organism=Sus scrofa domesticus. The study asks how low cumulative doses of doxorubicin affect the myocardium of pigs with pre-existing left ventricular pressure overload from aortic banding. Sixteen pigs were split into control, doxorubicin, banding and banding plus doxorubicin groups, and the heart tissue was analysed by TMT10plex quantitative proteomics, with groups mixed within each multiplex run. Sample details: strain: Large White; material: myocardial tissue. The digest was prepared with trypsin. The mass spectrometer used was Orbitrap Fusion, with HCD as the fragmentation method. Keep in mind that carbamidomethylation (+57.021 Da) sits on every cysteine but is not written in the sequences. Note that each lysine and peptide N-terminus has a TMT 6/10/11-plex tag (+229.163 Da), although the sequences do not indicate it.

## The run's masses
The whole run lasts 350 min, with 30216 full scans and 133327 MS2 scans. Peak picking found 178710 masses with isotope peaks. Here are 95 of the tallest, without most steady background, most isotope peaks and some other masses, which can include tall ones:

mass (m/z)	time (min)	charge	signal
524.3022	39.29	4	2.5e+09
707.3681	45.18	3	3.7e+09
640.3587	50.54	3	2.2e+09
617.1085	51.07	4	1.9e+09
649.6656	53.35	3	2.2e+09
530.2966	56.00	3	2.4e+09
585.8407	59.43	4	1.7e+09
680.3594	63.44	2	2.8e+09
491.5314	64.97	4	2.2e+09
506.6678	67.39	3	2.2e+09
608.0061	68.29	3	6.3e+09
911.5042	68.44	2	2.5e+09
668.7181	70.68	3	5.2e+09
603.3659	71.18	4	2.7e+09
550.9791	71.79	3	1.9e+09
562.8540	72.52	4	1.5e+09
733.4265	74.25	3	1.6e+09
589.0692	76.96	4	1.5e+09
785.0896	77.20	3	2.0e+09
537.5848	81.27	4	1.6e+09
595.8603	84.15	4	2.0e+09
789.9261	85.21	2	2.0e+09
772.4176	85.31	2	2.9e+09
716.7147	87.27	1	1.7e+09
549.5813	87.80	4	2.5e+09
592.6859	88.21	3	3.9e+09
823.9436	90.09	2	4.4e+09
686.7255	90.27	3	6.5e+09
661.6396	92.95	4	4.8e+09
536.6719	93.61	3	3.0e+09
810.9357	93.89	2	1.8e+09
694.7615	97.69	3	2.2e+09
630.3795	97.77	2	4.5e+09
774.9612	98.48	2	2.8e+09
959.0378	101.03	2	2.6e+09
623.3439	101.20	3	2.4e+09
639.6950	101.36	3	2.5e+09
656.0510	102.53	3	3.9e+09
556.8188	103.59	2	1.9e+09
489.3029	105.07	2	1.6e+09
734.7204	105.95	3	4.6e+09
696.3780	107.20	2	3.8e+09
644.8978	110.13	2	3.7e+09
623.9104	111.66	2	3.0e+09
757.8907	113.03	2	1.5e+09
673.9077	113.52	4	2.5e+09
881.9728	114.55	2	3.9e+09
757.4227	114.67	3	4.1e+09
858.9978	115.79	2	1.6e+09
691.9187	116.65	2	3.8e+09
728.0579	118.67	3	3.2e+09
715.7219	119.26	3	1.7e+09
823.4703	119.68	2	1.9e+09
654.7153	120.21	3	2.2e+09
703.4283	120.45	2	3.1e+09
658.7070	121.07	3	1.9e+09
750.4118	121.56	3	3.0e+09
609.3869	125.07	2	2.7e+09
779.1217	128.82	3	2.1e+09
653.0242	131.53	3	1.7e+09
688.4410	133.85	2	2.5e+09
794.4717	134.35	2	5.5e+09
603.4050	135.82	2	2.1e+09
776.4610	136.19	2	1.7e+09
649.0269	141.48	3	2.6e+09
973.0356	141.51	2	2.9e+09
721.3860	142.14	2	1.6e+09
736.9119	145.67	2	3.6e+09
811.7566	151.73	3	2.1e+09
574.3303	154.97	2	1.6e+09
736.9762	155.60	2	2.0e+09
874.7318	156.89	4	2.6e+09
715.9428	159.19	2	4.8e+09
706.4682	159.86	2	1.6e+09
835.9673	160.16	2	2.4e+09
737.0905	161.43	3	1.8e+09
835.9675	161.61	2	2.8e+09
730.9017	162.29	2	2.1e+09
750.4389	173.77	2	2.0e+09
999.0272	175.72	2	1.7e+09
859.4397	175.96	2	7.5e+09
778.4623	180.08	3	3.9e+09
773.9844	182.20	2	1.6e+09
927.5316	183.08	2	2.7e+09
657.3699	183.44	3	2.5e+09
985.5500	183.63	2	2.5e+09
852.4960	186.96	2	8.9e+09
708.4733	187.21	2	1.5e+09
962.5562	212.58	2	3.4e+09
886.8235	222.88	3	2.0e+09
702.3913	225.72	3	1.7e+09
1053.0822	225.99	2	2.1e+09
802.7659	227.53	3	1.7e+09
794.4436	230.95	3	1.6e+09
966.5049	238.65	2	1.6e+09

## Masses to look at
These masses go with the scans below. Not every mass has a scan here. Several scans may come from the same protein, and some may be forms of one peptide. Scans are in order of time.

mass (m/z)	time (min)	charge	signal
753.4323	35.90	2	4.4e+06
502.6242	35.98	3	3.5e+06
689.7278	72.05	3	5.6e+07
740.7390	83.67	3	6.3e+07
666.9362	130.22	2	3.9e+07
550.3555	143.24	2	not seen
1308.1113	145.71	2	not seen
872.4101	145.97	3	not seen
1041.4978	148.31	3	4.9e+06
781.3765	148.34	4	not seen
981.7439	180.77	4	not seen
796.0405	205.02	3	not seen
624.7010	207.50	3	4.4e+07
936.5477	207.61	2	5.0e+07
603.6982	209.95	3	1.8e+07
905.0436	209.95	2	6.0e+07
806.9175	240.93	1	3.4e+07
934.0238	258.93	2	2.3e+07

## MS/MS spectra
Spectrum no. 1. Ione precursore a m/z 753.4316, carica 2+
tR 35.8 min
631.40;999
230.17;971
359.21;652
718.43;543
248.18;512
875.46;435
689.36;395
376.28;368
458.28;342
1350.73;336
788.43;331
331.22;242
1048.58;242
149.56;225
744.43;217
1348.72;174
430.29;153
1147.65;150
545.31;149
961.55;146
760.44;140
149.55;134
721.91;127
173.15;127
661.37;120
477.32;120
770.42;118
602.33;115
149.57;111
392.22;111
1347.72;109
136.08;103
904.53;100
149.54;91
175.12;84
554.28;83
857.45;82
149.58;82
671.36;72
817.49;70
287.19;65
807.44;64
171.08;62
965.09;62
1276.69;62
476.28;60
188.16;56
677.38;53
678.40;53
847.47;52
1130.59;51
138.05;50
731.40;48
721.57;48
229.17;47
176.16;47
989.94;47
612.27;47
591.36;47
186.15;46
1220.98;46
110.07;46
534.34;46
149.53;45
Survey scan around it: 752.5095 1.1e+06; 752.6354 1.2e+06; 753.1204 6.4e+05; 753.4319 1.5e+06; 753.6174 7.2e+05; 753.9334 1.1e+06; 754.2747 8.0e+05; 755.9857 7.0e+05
Ions assigned: 376.28 [y1], 477.32 [y2], 534.34 [y3], 631.40 [y4], 718.43 [y5], 817.49 [y6], 904.53 [y7], 961.55 [y8], 1048.58 [y9], 1147.65 [y10], 359.21 [b1], 458.28 [b2], 545.31 [b3], 602.33 [b4], 689.36 [b5], 788.43 [b6], 875.46 [b7], 1130.59 [b10], 671.36 [b5-H2O], 770.42 [b6-H2O], 857.45 [b7-H2O], 331.22 [a1], 430.29 [a2], 661.37 [a5], 760.44 [a6], 847.47 [a7], 744.43 [prec-H2O^2+], 230.17 [tag ion]
Assignment: EVSGSVSPGTK
Confidence: 0.99
Close rivals: none

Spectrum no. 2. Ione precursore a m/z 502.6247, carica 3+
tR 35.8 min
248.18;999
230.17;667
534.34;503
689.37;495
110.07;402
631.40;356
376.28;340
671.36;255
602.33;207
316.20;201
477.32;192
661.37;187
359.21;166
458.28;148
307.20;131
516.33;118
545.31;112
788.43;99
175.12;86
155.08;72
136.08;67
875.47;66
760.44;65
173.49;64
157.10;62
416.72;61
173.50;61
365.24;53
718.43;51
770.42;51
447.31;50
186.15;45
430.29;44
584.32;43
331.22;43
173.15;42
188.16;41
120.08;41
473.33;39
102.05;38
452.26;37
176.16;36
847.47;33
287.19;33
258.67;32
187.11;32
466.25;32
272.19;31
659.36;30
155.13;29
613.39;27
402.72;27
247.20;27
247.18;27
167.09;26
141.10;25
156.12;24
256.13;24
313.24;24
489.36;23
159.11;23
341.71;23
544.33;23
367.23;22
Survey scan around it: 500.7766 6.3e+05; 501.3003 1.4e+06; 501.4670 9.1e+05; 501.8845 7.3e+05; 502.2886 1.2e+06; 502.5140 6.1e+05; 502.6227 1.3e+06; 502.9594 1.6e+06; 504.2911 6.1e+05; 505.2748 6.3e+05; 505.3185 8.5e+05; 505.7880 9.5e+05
The same neutral mass as scan 1, in a different charge state and at about the same time. Shared peaks include that scan's b5, b6, b7, y1, y2, y3, y4 and y5.
Ions assigned: 376.28 [y1], 477.32 [y2], 534.34 [y3], 631.40 [y4], 316.20 [y4^2+], 718.43 [y5], 359.21 [b1], 458.28 [b2], 545.31 [b3], 602.33 [b4], 689.37 [b5], 788.43 [b6], 875.47 [b7], 516.33 [y3-H2O], 258.67 [y3-H2O^2+], 613.39 [y4-H2O], 307.20 [y4-H2O^2+], 584.32 [b4-H2O], 671.36 [b5-H2O], 770.42 [b6-H2O], 331.22 [a1], 430.29 [a2], 661.37 [a5], 760.44 [a6], 847.47 [a7], 155.08 [int. PG], 159.11 [int. VS-CO], 187.11 [int. VS], 256.13 [int. PGT], 102.05 [immonium E], 230.17 [tag ion]
Assignment: EVSGSVSPGTK
Confidence: 0.99
Close rivals: none

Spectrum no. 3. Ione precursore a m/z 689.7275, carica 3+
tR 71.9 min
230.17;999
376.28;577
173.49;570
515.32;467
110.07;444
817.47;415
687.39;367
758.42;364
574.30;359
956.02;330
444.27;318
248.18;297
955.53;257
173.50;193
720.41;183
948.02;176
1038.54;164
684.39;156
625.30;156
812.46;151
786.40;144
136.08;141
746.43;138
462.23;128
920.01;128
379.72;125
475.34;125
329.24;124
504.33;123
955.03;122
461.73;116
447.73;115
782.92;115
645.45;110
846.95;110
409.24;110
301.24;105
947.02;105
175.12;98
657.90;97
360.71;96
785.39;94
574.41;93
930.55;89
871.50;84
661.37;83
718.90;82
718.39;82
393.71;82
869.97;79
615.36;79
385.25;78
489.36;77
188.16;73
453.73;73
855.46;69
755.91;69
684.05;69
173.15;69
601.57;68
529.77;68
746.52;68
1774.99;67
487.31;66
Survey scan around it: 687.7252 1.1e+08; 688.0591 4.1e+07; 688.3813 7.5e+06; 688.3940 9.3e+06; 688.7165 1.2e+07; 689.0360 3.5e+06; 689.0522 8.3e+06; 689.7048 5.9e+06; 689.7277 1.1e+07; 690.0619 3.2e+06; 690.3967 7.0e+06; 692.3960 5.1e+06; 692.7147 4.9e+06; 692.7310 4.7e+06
Ions assigned: 376.28 [y1], 504.33 [y2], 746.43 [y4], 1038.54 [y6], 755.91 [y8^2+], 812.46 [y9^2+], 869.97 [y10^2+], 329.24 [b1], 444.27 [b2], 515.32 [b5^2+], 661.37 [b7^2+], 718.39 [b8^2+], 487.31 [y2-NH3], 615.36 [y3-NH3], 301.24 [a1], 684.05 [prec-NH3^3+], 136.08 [immonium Y], 230.17 [tag ion], 684.39 [prec-NH3^3+ isotope], 718.90 [b8^2+ isotope]
Assignment: VDLKDYENQQK
Confidence: 0.99
Close rivals: none

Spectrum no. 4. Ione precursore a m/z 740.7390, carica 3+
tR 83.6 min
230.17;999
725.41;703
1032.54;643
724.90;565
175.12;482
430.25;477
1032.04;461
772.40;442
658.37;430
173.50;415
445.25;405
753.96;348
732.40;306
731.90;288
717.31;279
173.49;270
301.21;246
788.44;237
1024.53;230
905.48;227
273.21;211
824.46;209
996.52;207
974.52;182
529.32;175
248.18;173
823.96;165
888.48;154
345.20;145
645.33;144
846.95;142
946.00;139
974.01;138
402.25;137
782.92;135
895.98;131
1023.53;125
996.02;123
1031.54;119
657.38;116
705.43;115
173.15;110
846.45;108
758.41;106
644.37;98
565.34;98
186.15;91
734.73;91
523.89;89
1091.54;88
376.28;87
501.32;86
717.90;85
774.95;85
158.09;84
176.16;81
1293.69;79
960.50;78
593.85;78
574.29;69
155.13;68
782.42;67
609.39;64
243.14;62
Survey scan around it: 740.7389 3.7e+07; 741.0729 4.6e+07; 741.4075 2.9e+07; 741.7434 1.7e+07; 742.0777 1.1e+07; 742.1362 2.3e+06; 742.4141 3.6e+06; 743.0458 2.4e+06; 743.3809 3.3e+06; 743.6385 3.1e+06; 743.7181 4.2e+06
Ions assigned: 175.12 [y1], 445.25 [y5], 574.29 [y6], 645.33 [y7], 758.41 [y8], 905.48 [y9], 1091.54 [y11], 724.90 [y12^2+], 782.42 [y13^2+], 846.45 [y14^2+], 895.98 [y15^2+], 960.50 [y16^2+], 301.21 [b1], 430.25 [b2], 529.32 [b3], 657.38 [b4], 772.40 [b5], 565.34 [b6^2+], 593.85 [b7^2+], 658.37 [b8^2+], 731.90 [b9^2+], 788.44 [b10^2+], 823.96 [b11^2+], 888.48 [b12^2+], 974.01 [b15^2+], 158.09 [y1-NH3], 273.21 [a1], 402.25 [a2], 501.32 [a3], 734.73 [prec-H2O^3+], 230.17 [tag ion], 725.41 [y12^2+ isotope], 732.40 [b9^2+ isotope], 824.46 [b11^2+ isotope], 846.95 [y14^2+ isotope], 974.52 [b15^2+ isotope]
Assignment: AEVQDKGEFLAEGGGVR
Confidence: 0.99
Close rivals: none

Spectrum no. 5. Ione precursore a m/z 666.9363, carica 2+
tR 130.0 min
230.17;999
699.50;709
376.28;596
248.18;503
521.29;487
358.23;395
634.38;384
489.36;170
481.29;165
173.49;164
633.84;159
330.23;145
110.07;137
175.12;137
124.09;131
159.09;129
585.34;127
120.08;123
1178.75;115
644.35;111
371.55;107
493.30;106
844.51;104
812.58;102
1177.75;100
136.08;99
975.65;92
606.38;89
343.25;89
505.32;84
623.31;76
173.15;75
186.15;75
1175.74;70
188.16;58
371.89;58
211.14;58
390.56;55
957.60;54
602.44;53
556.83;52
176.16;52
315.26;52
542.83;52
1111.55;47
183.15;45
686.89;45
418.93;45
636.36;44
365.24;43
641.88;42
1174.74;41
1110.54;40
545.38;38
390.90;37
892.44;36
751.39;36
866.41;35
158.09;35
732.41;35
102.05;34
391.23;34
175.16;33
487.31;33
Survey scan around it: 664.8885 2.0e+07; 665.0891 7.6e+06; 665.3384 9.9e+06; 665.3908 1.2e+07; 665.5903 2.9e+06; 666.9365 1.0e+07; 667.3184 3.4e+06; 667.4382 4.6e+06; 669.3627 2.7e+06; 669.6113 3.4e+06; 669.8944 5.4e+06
Ions assigned: 376.28 [y1], 489.36 [y2], 602.44 [y3], 699.50 [y4], 812.58 [y5], 975.65 [y6], 358.23 [b1], 521.29 [b2], 634.38 [b3], 844.51 [b5], 957.60 [b6], 330.23 [a1], 493.30 [a2], 606.38 [a3], 183.15 [int. LP-CO], 211.14 [int. LP], 136.08 [immonium Y], 230.17 [tag ion]
Assignment: QYLPLIK
Confidence: 0.99
Close rivals: none

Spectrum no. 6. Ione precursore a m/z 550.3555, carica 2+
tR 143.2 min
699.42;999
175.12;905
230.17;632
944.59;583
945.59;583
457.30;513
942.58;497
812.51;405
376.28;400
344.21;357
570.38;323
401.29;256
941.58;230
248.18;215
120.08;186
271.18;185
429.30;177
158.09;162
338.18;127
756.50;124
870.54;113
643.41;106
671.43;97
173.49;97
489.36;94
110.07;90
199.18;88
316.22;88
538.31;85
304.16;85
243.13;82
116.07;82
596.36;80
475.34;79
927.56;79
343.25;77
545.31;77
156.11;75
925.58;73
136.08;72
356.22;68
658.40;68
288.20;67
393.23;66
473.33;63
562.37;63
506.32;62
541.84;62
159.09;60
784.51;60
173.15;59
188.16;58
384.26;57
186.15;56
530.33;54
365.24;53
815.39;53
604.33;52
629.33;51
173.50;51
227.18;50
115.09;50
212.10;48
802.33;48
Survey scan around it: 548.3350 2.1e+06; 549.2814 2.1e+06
Ions assigned: 175.12 [y1], 288.20 [y2], 401.29 [y3], 530.33 [y4], 643.41 [y5], 756.50 [y6], 344.21 [b1], 457.30 [b2], 570.38 [b3], 699.42 [b4], 812.51 [b5], 158.09 [y1-NH3], 271.18 [y2-NH3], 384.26 [y3-NH3], 316.22 [a1], 429.30 [a2], 671.43 [a4], 784.51 [a5], 541.84 [prec-NH3^2+], 199.18 [int. II-CO], 227.18 [int. II], 243.13 [int. IE], 356.22 [int. IIE], 230.17 [tag ion]
Assignment: NIIELLR
Confidence: 0.85
Close rivals: none

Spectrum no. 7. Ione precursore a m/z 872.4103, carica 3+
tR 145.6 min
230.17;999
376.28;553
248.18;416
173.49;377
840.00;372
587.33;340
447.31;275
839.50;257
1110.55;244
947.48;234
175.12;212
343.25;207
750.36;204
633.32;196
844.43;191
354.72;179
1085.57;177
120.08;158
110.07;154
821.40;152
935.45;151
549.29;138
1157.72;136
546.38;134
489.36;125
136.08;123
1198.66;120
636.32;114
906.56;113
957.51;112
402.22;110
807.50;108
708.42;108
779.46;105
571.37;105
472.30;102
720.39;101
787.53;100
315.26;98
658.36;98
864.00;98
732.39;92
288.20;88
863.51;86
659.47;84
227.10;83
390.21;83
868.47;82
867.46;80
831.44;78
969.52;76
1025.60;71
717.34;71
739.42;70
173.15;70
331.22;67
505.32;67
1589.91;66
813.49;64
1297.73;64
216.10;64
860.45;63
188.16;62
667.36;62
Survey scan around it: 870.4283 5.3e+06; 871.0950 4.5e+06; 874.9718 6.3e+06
Ions assigned: 175.12 [y1], 288.20 [y2], 633.32 [y5], 732.39 [y6], 860.45 [y7], 947.48 [y8], 1110.55 [y9], 402.22 [b2], 549.29 [b3], 636.32 [b4], 750.36 [b5], 821.40 [b6], 935.45 [b7], 120.08 [immonium F], 136.08 [immonium Y], 230.17 [tag ion]
Assignment: GDFSNANNNDNIYSQVSEELR
Confidence: 0.99
Close rivals: none
Likely also present: LEDAGEIQLVAK (2+, m/z 872.52): 376.28 [y1], 447.31 [y2], 472.30 [b2], 546.38 [y3], 587.33 [b3], 658.36 [b4], 659.47 [y4], 787.53 [y5], 844.43 [b6], 957.51 [b7], 1085.57 [b8], 1157.72 [y9], 1198.66 [b9], 1297.73 [b10]

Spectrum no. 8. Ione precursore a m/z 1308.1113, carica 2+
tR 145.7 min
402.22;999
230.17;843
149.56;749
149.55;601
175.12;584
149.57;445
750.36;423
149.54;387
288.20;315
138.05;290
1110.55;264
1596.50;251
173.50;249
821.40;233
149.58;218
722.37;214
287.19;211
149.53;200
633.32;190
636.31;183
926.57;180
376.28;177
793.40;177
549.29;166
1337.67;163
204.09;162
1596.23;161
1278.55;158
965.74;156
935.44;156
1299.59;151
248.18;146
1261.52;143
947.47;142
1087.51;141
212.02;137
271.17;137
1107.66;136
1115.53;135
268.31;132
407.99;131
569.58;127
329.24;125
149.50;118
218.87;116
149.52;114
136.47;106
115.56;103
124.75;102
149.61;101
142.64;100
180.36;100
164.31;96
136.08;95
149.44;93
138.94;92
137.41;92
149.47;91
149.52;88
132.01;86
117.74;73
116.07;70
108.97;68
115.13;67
Same neutral mass as scan 7, in a different charge state and at about the same time. The peaks in common include that scan's b4, b5, b6, b7, y1, y2, y5 and y8.
Ions assigned: 175.12 [y1], 288.20 [y2], 633.32 [y5], 947.47 [y8], 1337.67 [y11], 287.19 [b1], 402.22 [b2], 549.29 [b3], 636.31 [b4], 750.36 [b5], 821.40 [b6], 935.44 [b7], 1278.55 [b10], 271.17 [y2-NH3], 1261.52 [b10-NH3], 722.37 [a5], 793.40 [a6], 1299.59 [prec-NH3^2+], 136.08 [immonium Y], 230.17 [tag ion]
Assignment: GDFSNANNNDNIYSQVSEELR
Confidence: 0.99
Close rivals: none

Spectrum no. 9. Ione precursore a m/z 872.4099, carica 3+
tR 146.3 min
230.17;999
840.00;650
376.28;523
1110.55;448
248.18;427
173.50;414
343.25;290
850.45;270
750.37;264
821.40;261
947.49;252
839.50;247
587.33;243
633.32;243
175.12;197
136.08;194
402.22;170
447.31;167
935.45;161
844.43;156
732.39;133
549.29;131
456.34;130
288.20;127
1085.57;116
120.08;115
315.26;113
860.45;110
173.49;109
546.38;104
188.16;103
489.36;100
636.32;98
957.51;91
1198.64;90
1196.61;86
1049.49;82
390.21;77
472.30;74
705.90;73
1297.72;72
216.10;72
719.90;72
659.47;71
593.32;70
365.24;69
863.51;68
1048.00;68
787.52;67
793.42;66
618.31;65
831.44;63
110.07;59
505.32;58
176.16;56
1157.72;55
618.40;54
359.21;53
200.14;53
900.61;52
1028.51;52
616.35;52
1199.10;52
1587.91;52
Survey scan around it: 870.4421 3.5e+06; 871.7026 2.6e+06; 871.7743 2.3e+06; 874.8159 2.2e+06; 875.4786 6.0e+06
The same neutral mass as scan 8, at another charge. The peaks in common include that scan's b4, b5, b6, b7, y1, y2, y5 and y8.
Ions assigned: 175.12 [y1], 288.20 [y2], 633.32 [y5], 732.39 [y6], 860.45 [y7], 947.49 [y8], 1110.55 [y9], 402.22 [b2], 549.29 [b3], 636.32 [b4], 750.37 [b5], 821.40 [b6], 935.45 [b7], 1049.49 [b8], 618.31 [b4-H2O], 120.08 [immonium F], 136.08 [immonium Y], 230.17 [tag ion]
Assignment: GDFSNANNNDNIYSQVSEELR
Confidence: 0.99
Close rivals: none
Likely also present: LEDAGEIQLVAK (2+, m/z 872.52): 376.28 [y1], 447.31 [y2], 472.30 [b2], 546.38 [y3], 587.33 [b3], 659.47 [y4], 787.52 [y5], 844.43 [b6], 900.61 [y6], 957.51 [b7], 1085.57 [b8], 1157.72 [y9], 1297.72 [b10]

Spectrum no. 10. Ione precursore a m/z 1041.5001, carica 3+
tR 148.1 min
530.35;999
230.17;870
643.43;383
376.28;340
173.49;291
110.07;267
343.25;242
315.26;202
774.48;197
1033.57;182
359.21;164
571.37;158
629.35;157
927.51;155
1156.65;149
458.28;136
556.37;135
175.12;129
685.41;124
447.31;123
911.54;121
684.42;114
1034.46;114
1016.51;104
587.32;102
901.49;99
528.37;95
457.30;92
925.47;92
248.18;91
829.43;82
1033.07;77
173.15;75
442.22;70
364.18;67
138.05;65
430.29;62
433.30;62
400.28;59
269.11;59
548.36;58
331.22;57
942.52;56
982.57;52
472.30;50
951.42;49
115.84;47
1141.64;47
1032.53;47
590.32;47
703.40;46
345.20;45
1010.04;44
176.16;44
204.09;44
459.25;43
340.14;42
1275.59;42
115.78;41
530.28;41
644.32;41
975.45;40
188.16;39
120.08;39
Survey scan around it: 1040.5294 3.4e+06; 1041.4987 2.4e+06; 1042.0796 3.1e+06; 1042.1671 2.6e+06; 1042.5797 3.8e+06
Ions assigned: 376.28 [y1], 433.30 [y2], 530.35 [y3], 643.43 [y4], 774.48 [y5], 911.54 [y6], 982.57 [y7], 359.21 [b1], 458.28 [b2], 571.37 [b3], 685.41 [b4], 901.49 [b6], 1016.51 [b7], 1275.59 [b10], 331.22 [a1], 430.29 [a2], 269.11 [int. HM], 340.14 [int. AHM], 110.07 [immonium H], 120.08 [immonium F], 230.17 [tag ion]
Assignment: EVINSEDGSDCGGTDVEFAHMLPGK
Confidence: 0.99
Close rivals: none
Likely also present: IGGVQQDTILAEGLHFR (2+, m/z 1042.08): 175.12 [y1], 400.28 [b2], 457.30 [b3], 459.25 [y3], 556.37 [b4], 629.35 [y5], 684.42 [b5], 829.43 [y7], 927.51 [b7], 942.52 [y8], 1141.64 [b9], 1156.65 [y10]

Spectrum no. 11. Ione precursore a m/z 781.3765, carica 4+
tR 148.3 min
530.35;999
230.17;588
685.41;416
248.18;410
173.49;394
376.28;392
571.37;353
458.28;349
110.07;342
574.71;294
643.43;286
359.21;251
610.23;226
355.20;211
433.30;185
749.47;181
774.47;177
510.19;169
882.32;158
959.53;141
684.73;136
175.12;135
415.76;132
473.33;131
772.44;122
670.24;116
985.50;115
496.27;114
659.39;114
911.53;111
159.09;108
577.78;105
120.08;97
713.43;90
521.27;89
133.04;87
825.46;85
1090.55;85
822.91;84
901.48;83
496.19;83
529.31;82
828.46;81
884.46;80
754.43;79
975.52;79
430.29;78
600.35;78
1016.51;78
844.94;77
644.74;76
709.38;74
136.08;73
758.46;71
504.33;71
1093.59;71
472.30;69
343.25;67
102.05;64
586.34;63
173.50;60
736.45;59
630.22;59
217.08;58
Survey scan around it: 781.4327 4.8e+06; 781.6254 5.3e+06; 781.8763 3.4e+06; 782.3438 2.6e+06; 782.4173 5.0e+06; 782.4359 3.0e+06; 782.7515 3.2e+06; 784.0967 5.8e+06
Same neutral mass as scan 10, at another charge and at about the same time. The peaks in common include scan 10's b6, b7, y1, y2, y3, y4, y5 and y6.
Ions assigned: 376.28 [y1], 433.30 [y2], 530.35 [y3], 643.43 [y4], 774.47 [y5], 911.53 [y6], 359.21 [b1], 458.28 [b2], 571.37 [b3], 685.41 [b4], 772.44 [b5], 901.48 [b6], 1016.51 [b7], 754.43 [b5-H2O], 884.46 [b6-NH3], 430.29 [a2], 217.08 [int. SE], 102.05 [immonium E], 110.07 [immonium H], 120.08 [immonium F], 133.04 [immonium C(cam)], 230.17 [tag ion]
Assignment: EVINSEDGSDCGGTDVEFAHMLPGK
Confidence: 0.99
Close rivals: none
Likely also present: EHVNLGCDVDFDIAGPSIR (3+, m/z 781.72): 175.12 [y1], 496.27 [b2], 529.31 [y5], 600.35 [y6], 709.38 [b4], 713.43 [y7], 828.46 [y8], 975.52 [y9], 1090.55 [y10]

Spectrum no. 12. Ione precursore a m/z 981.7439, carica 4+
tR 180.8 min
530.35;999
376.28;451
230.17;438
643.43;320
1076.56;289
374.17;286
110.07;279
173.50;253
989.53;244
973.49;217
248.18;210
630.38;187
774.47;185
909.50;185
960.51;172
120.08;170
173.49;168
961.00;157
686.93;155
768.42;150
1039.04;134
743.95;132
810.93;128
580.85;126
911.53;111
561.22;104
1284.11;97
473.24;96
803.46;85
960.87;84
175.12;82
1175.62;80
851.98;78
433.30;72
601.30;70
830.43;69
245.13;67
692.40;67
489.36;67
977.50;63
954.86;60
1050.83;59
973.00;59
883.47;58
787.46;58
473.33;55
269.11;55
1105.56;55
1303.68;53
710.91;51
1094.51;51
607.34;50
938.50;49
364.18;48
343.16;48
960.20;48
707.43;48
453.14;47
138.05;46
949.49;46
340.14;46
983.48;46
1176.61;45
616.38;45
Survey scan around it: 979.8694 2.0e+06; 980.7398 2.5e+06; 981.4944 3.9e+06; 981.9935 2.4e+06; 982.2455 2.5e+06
Relative to scan 10, this peptide measures about 801.47 Da heavier. Shared peaks include scan 10's y1, y2, y3, y4, y5 and y6.
Ions assigned: 376.28 [y1], 433.30 [y2], 530.35 [y3], 643.43 [y4], 774.47 [y5], 911.53 [y6], 580.85 [b6^2+], 630.38 [b7^2+], 686.93 [b8^2+], 743.95 [b9^2+], 787.46 [b10^2+], 851.98 [b11^2+], 909.50 [b12^2+], 1039.04 [b15^2+], 1284.11 [b20^2+], 1050.83 [b25^3+], 1094.51 [b26^3+], 977.50 [prec-NH3^4+], 269.11 [int. HM], 340.14 [int. AHM], 110.07 [immonium H], 120.08 [immonium F], 230.17 [tag ion]
Assignment: TETIKEVINSEDGSDCGGTDVEFAHMLPGK
Confidence: 0.99
Close rivals: none

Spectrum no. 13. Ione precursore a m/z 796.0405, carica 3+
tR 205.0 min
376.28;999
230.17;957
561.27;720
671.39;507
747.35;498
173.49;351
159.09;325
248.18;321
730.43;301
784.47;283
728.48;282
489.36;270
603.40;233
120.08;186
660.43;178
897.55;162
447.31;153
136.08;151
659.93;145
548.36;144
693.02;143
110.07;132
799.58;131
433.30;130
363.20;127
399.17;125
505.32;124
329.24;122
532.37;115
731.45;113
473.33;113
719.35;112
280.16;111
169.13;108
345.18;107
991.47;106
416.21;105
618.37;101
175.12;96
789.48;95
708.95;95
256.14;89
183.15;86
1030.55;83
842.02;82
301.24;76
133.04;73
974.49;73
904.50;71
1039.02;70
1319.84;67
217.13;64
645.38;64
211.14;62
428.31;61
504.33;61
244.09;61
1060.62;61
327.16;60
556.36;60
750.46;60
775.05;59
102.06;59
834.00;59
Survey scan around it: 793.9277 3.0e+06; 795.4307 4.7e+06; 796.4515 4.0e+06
Ions assigned: 376.28 [y1], 489.36 [y2], 603.40 [y3], 789.48 [y4], 904.50 [y5], 561.27 [b3], 747.35 [b4], 991.47 [b6], 719.35 [a4], 399.17 [int. DWP], 102.06 [immonium E], 120.08 [immonium F], 133.04 [immonium C(cam)], 159.09 [immonium W], 230.17 [tag ion]
Assignment: ESDWPFCSDEDWNIK
Confidence: 0.99
Close rivals: none

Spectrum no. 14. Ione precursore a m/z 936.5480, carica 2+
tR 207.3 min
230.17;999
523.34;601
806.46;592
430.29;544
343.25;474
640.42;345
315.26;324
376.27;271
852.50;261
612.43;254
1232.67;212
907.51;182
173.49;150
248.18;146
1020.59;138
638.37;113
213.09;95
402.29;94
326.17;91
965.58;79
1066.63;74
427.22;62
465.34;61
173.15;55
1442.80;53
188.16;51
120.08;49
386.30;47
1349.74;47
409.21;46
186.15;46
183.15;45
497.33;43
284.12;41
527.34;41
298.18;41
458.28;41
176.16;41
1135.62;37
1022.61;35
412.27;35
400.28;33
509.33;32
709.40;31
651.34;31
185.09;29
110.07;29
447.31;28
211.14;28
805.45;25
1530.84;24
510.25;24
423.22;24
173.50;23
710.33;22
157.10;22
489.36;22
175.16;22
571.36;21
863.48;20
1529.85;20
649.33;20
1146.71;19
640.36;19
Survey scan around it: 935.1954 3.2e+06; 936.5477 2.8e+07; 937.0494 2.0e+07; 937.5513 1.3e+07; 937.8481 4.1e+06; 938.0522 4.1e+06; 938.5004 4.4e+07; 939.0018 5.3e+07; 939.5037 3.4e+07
Ions assigned: 376.27 [y1], 523.34 [y2], 638.37 [y3], 709.40 [y4], 806.46 [y5], 907.51 [y6], 1020.59 [y7], 1135.62 [y8], 1232.67 [y9], 1442.80 [y11], 1529.85 [y12], 343.25 [b1], 430.29 [b2], 527.34 [b3], 640.42 [b4], 852.50 [b6], 965.58 [b7], 1066.63 [b8], 1349.74 [b11], 412.27 [b2-H2O], 509.33 [b3-H2O], 315.26 [a1], 402.29 [a2], 612.43 [a4], 157.10 [int. SP-CO], 183.15 [int. PL-CO], 185.09 [int. SP], 211.14 [int. PL], 213.09 [int. PD], 284.12 [int. PAD], 298.18 [int. SPL], 326.17 [int. LPD], 423.22 [int. PLPD], 427.22 [int. PDIT], 120.08 [immonium F], 230.17 [tag ion], 1530.84 [y12 isotope]
Assignment: ISPLPDITPADFK
Confidence: 0.99
Close rivals: none

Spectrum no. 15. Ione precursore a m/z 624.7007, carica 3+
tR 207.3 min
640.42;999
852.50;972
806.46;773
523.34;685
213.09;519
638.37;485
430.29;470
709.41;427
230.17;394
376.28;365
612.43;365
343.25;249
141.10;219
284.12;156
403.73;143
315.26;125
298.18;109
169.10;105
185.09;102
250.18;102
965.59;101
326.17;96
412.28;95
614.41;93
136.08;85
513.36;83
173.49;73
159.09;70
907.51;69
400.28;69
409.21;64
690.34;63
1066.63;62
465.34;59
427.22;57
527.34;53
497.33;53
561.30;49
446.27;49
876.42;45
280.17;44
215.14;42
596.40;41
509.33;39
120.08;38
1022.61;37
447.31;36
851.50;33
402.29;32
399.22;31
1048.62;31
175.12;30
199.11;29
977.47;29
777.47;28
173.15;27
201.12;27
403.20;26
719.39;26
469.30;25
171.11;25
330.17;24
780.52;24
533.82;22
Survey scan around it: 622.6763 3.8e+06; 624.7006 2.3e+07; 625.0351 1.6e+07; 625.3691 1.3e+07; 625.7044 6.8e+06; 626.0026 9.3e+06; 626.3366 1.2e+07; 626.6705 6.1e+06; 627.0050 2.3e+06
Same neutral mass as scan 14, in a different charge state and at about the same time. The peaks in common include scan 14's b7, b8, y1, y2, y3, y4, y5 and y6.
Ions assigned: 376.28 [y1], 523.34 [y2], 638.37 [y3], 709.41 [y4], 806.46 [y5], 403.73 [y5^2+], 907.51 [y6], 343.25 [b1], 430.29 [b2], 527.34 [b3], 640.42 [b4], 852.50 [b6], 965.59 [b7], 1066.63 [b8], 412.28 [b2-H2O], 509.33 [b3-H2O], 1048.62 [b8-H2O], 315.26 [a1], 402.29 [a2], 612.43 [a4], 141.10 [int. PA-CO], 169.10 [int. PA], 171.11 [int. TP-CO], 185.09 [int. SP], 199.11 [int. TP], 213.09 [int. PD], 215.14 [int. IT], 280.17 [int. SPL-H2O], 284.12 [int. PAD], 298.18 [int. SPL], 326.17 [int. LPD], 330.17 [int. DIT], 427.22 [int. PDIT], 120.08 [immonium F], 230.17 [tag ion]
Assignment: ISPLPDITPADFK
Confidence: 0.99
Close rivals: none

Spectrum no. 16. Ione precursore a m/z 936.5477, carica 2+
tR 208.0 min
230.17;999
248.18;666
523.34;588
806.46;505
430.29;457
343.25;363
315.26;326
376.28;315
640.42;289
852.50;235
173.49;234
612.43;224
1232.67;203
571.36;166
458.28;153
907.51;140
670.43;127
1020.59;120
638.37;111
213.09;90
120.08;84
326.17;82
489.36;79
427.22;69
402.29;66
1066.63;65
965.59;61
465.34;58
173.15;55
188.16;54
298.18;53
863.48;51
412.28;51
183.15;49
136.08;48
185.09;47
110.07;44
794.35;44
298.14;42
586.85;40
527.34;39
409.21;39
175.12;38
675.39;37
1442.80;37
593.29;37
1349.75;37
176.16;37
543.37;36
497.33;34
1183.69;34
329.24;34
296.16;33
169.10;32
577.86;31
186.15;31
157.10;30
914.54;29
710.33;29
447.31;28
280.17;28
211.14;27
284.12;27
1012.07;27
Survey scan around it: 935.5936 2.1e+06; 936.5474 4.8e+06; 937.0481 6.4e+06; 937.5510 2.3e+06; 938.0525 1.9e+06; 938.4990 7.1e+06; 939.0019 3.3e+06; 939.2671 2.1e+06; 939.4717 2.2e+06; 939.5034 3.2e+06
Same neutral mass as scan 15, in a different charge state. The peaks in common include that scan's b6, b7, b8, y1, y2, y3, y5 and y6.
Ions assigned: 376.28 [y1], 523.34 [y2], 638.37 [y3], 806.46 [y5], 907.51 [y6], 1020.59 [y7], 1232.67 [y9], 1442.80 [y11], 343.25 [b1], 430.29 [b2], 527.34 [b3], 640.42 [b4], 852.50 [b6], 965.59 [b7], 1066.63 [b8], 1349.75 [b11], 412.28 [b2-H2O], 315.26 [a1], 402.29 [a2], 612.43 [a4], 157.10 [int. SP-CO], 169.10 [int. PA], 183.15 [int. PL-CO], 185.09 [int. SP], 211.14 [int. PL], 213.09 [int. PD], 280.17 [int. SPL-H2O], 284.12 [int. PAD], 298.18 [int. SPL], 326.17 [int. LPD], 427.22 [int. PDIT], 120.08 [immonium F], 230.17 [tag ion]
Assignment: ISPLPDITPADFK
Confidence: 0.99
Close rivals: none

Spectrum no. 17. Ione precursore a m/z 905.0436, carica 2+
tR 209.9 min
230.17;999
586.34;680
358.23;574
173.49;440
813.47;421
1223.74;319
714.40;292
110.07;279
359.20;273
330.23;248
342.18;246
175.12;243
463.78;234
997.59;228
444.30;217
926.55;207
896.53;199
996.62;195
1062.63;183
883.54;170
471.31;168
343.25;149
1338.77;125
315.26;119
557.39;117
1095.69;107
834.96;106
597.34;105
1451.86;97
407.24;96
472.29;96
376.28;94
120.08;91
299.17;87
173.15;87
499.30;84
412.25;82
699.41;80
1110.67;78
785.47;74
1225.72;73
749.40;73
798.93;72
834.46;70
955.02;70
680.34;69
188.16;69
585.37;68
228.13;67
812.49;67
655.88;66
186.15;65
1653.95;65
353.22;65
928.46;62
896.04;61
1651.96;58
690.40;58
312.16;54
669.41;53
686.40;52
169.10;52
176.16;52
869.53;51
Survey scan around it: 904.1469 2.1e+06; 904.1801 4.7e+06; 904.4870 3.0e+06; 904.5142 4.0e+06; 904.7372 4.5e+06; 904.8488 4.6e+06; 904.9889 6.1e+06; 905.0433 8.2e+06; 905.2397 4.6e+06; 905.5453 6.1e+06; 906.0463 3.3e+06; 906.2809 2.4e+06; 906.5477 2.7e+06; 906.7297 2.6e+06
Ions assigned: 175.12 [y1], 359.20 [y3], 472.29 [y4], 585.37 [y5], 699.41 [y6], 812.49 [y7], 883.54 [y8], 996.62 [y9], 1095.69 [y10], 1223.74 [y11], 1338.77 [y12], 1451.86 [y13], 358.23 [b1], 471.31 [b2], 586.34 [b3], 714.40 [b4], 813.47 [b5], 926.55 [b6], 997.59 [b7], 1110.67 [b8], 342.18 [y3-NH3], 330.23 [a1], 686.40 [a4], 785.47 [a5], 896.04 [prec-H2O^2+], 896.53 [prec-NH3^2+], 228.13 [int. QV], 299.17 [int. AIN], 412.25 [int. QVIA], 230.17 [tag ion]
Assignment: QLDQVIAINLLPSR
Confidence: 0.99
Close rivals: none

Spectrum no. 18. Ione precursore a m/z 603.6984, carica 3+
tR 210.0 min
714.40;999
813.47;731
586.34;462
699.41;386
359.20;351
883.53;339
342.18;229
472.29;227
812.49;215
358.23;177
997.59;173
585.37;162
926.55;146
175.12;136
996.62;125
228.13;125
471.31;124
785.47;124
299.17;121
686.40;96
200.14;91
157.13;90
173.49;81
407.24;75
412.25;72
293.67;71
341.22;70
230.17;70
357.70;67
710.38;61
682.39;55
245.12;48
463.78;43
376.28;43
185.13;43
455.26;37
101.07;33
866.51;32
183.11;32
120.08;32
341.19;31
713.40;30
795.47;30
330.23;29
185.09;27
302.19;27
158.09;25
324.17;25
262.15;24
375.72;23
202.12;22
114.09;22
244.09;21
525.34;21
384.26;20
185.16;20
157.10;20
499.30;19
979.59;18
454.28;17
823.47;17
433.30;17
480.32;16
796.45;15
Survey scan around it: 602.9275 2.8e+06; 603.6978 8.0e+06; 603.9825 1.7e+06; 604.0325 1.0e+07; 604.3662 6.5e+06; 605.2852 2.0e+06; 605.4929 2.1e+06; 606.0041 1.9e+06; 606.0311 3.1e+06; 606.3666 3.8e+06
The same neutral mass as scan 17, at another charge and at about the same time. Recurring here: scan 17's y1, y3, y4, y5, y6, y7, y8 and y9.
Ions assigned: 175.12 [y1], 262.15 [y2], 359.20 [y3], 472.29 [y4], 585.37 [y5], 699.41 [y6], 812.49 [y7], 883.53 [y8], 996.62 [y9], 358.23 [b1], 471.31 [b2], 586.34 [b3], 714.40 [b4], 813.47 [b5], 926.55 [b6], 997.59 [b7], 158.09 [y1-NH3], 245.12 [y2-NH3], 341.19 [y3-H2O], 342.18 [y3-NH3], 455.26 [y4-NH3], 228.13 [y4-NH3^2+], 682.39 [y6-NH3], 866.51 [y8-NH3], 454.28 [b2-NH3], 330.23 [a1], 686.40 [a4], 785.47 [a5], 157.10 [int. PS-CO], 157.13 [int. IA-CO], 185.09 [int. PS], 185.13 [int. IA], 244.09 [int. DQ], 299.17 [int. AIN], 341.22 [int. QVI], 412.25 [int. QVIA], 101.07 [immonium Q], 230.17 [tag ion]
Assignment: QLDQVIAINLLPSR
Confidence: 0.99
Close rivals: none

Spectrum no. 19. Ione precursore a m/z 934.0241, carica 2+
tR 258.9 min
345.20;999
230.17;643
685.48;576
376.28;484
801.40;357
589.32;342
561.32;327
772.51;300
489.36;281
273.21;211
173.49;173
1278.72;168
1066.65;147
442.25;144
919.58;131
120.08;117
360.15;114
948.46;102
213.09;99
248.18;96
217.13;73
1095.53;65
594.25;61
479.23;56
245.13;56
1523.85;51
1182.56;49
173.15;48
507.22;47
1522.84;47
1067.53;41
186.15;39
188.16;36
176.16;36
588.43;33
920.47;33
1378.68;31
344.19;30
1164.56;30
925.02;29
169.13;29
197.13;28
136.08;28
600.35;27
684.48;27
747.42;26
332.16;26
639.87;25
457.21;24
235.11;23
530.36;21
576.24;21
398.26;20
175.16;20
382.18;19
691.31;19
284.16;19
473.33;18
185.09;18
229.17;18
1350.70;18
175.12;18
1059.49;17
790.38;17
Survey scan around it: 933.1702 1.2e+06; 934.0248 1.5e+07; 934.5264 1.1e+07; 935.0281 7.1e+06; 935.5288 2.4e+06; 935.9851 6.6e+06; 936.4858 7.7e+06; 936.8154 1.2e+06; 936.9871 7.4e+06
Ions assigned: 376.28 [y1], 489.36 [y2], 588.43 [y3], 685.48 [y4], 772.51 [y5], 919.58 [y6], 1066.65 [y7], 1278.72 [y9], 639.87 [y9^2+], 1522.84 [y11], 345.20 [b1], 442.25 [b2], 589.32 [b3], 801.40 [b5], 948.46 [b6], 1095.53 [b7], 1182.56 [b8], 1378.68 [b10], 1164.56 [b8-H2O], 561.32 [a3], 920.47 [a6], 1067.53 [a7], 1350.70 [a10], 925.02 [prec-H2O^2+], 169.13 [int. PV-CO], 185.09 [int. SP], 197.13 [int. PV], 213.09 [int. PD], 217.13 [int. PF-CO], 235.11 [int. FS], 245.13 [int. PF], 284.16 [int. SPV], 332.16 [int. FSP], 360.15 [int. FPD], 382.18 [int. FFS], 457.21 [int. PFPD], 479.23 [int. FFSP], 507.22 [int. FPDF], 594.25 [int. PDFFS], 691.31 [int. PDFFSP], 120.08 [immonium F], 230.17 [tag ion], 1523.85 [y11 isotope]
Assignment: DPFPDFFSPVLK
Confidence: 0.99
Close rivals: none

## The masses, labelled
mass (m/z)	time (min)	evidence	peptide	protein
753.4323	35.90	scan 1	EVSGSVSPGTK	Fibrinogen alpha chain (A0A8D1JIP8)
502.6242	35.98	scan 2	EVSGSVSPGTK	Fibrinogen alpha chain (A0A8D1JIP8)
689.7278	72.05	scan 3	VDLKDYENQQK	Fibrinogen alpha chain (A0A8D1JIP8)
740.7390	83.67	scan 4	AEVQDKGEFLAEGGGVR	Fibrinogen alpha chain (A0A8D1JIP8)
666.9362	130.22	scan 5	QYLPLIK	Fibrinogen alpha chain (A0A8D1JIP8)
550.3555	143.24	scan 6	NIIELLR	Fibrinogen alpha chain (A0A8D1JIP8)
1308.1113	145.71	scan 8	GDFSNANNNDNIYSQVSEELR	Fibrinogen alpha chain (A0A8D1JIP8)
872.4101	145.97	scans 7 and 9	GDFSNANNNDNIYSQVSEELR	Fibrinogen alpha chain (A0A8D1JIP8)
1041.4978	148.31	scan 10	EVINSEDGSDCGGTDVEFAHMLPGK	Fibrinogen alpha chain (A0A8D1JIP8)
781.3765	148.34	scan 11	EVINSEDGSDCGGTDVEFAHMLPGK	Fibrinogen alpha chain (A0A8D1JIP8)
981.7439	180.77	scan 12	TETIKEVINSEDGSDCGGTDVEFAHMLPGK	Fibrinogen alpha chain (A0A8D1JIP8)
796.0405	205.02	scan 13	ESDWPFCSDEDWNIK	Fibrinogen alpha chain (A0A8D1JIP8)
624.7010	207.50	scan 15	ISPLPDITPADFK	Fibrinogen alpha chain (A0A8D1JIP8)
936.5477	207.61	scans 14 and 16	ISPLPDITPADFK	Fibrinogen alpha chain (A0A8D1JIP8)
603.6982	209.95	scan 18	QLDQVIAINLLPSR	Fibrinogen alpha chain (A0A8D1JIP8)
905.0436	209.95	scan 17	QLDQVIAINLLPSR	Fibrinogen alpha chain (A0A8D1JIP8)
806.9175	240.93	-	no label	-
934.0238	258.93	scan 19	DPFPDFFSPVLK	Fibrinogen alpha chain (A0A8D1JIP8)

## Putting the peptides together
- Scans 1, 2, 3, 4, 5, 6, 7, 8, 9, 10, 11, 12, 13, 14, 15, 16, 17, 18 and 19: 12 peptides of Fibrinogen alpha chain (A0A8D1JIP8). These scans cover residues 20-36, 50-64, 109-136, 193-217, 220-239, 480-490, 541-570 and 589-600 of its 923 residues.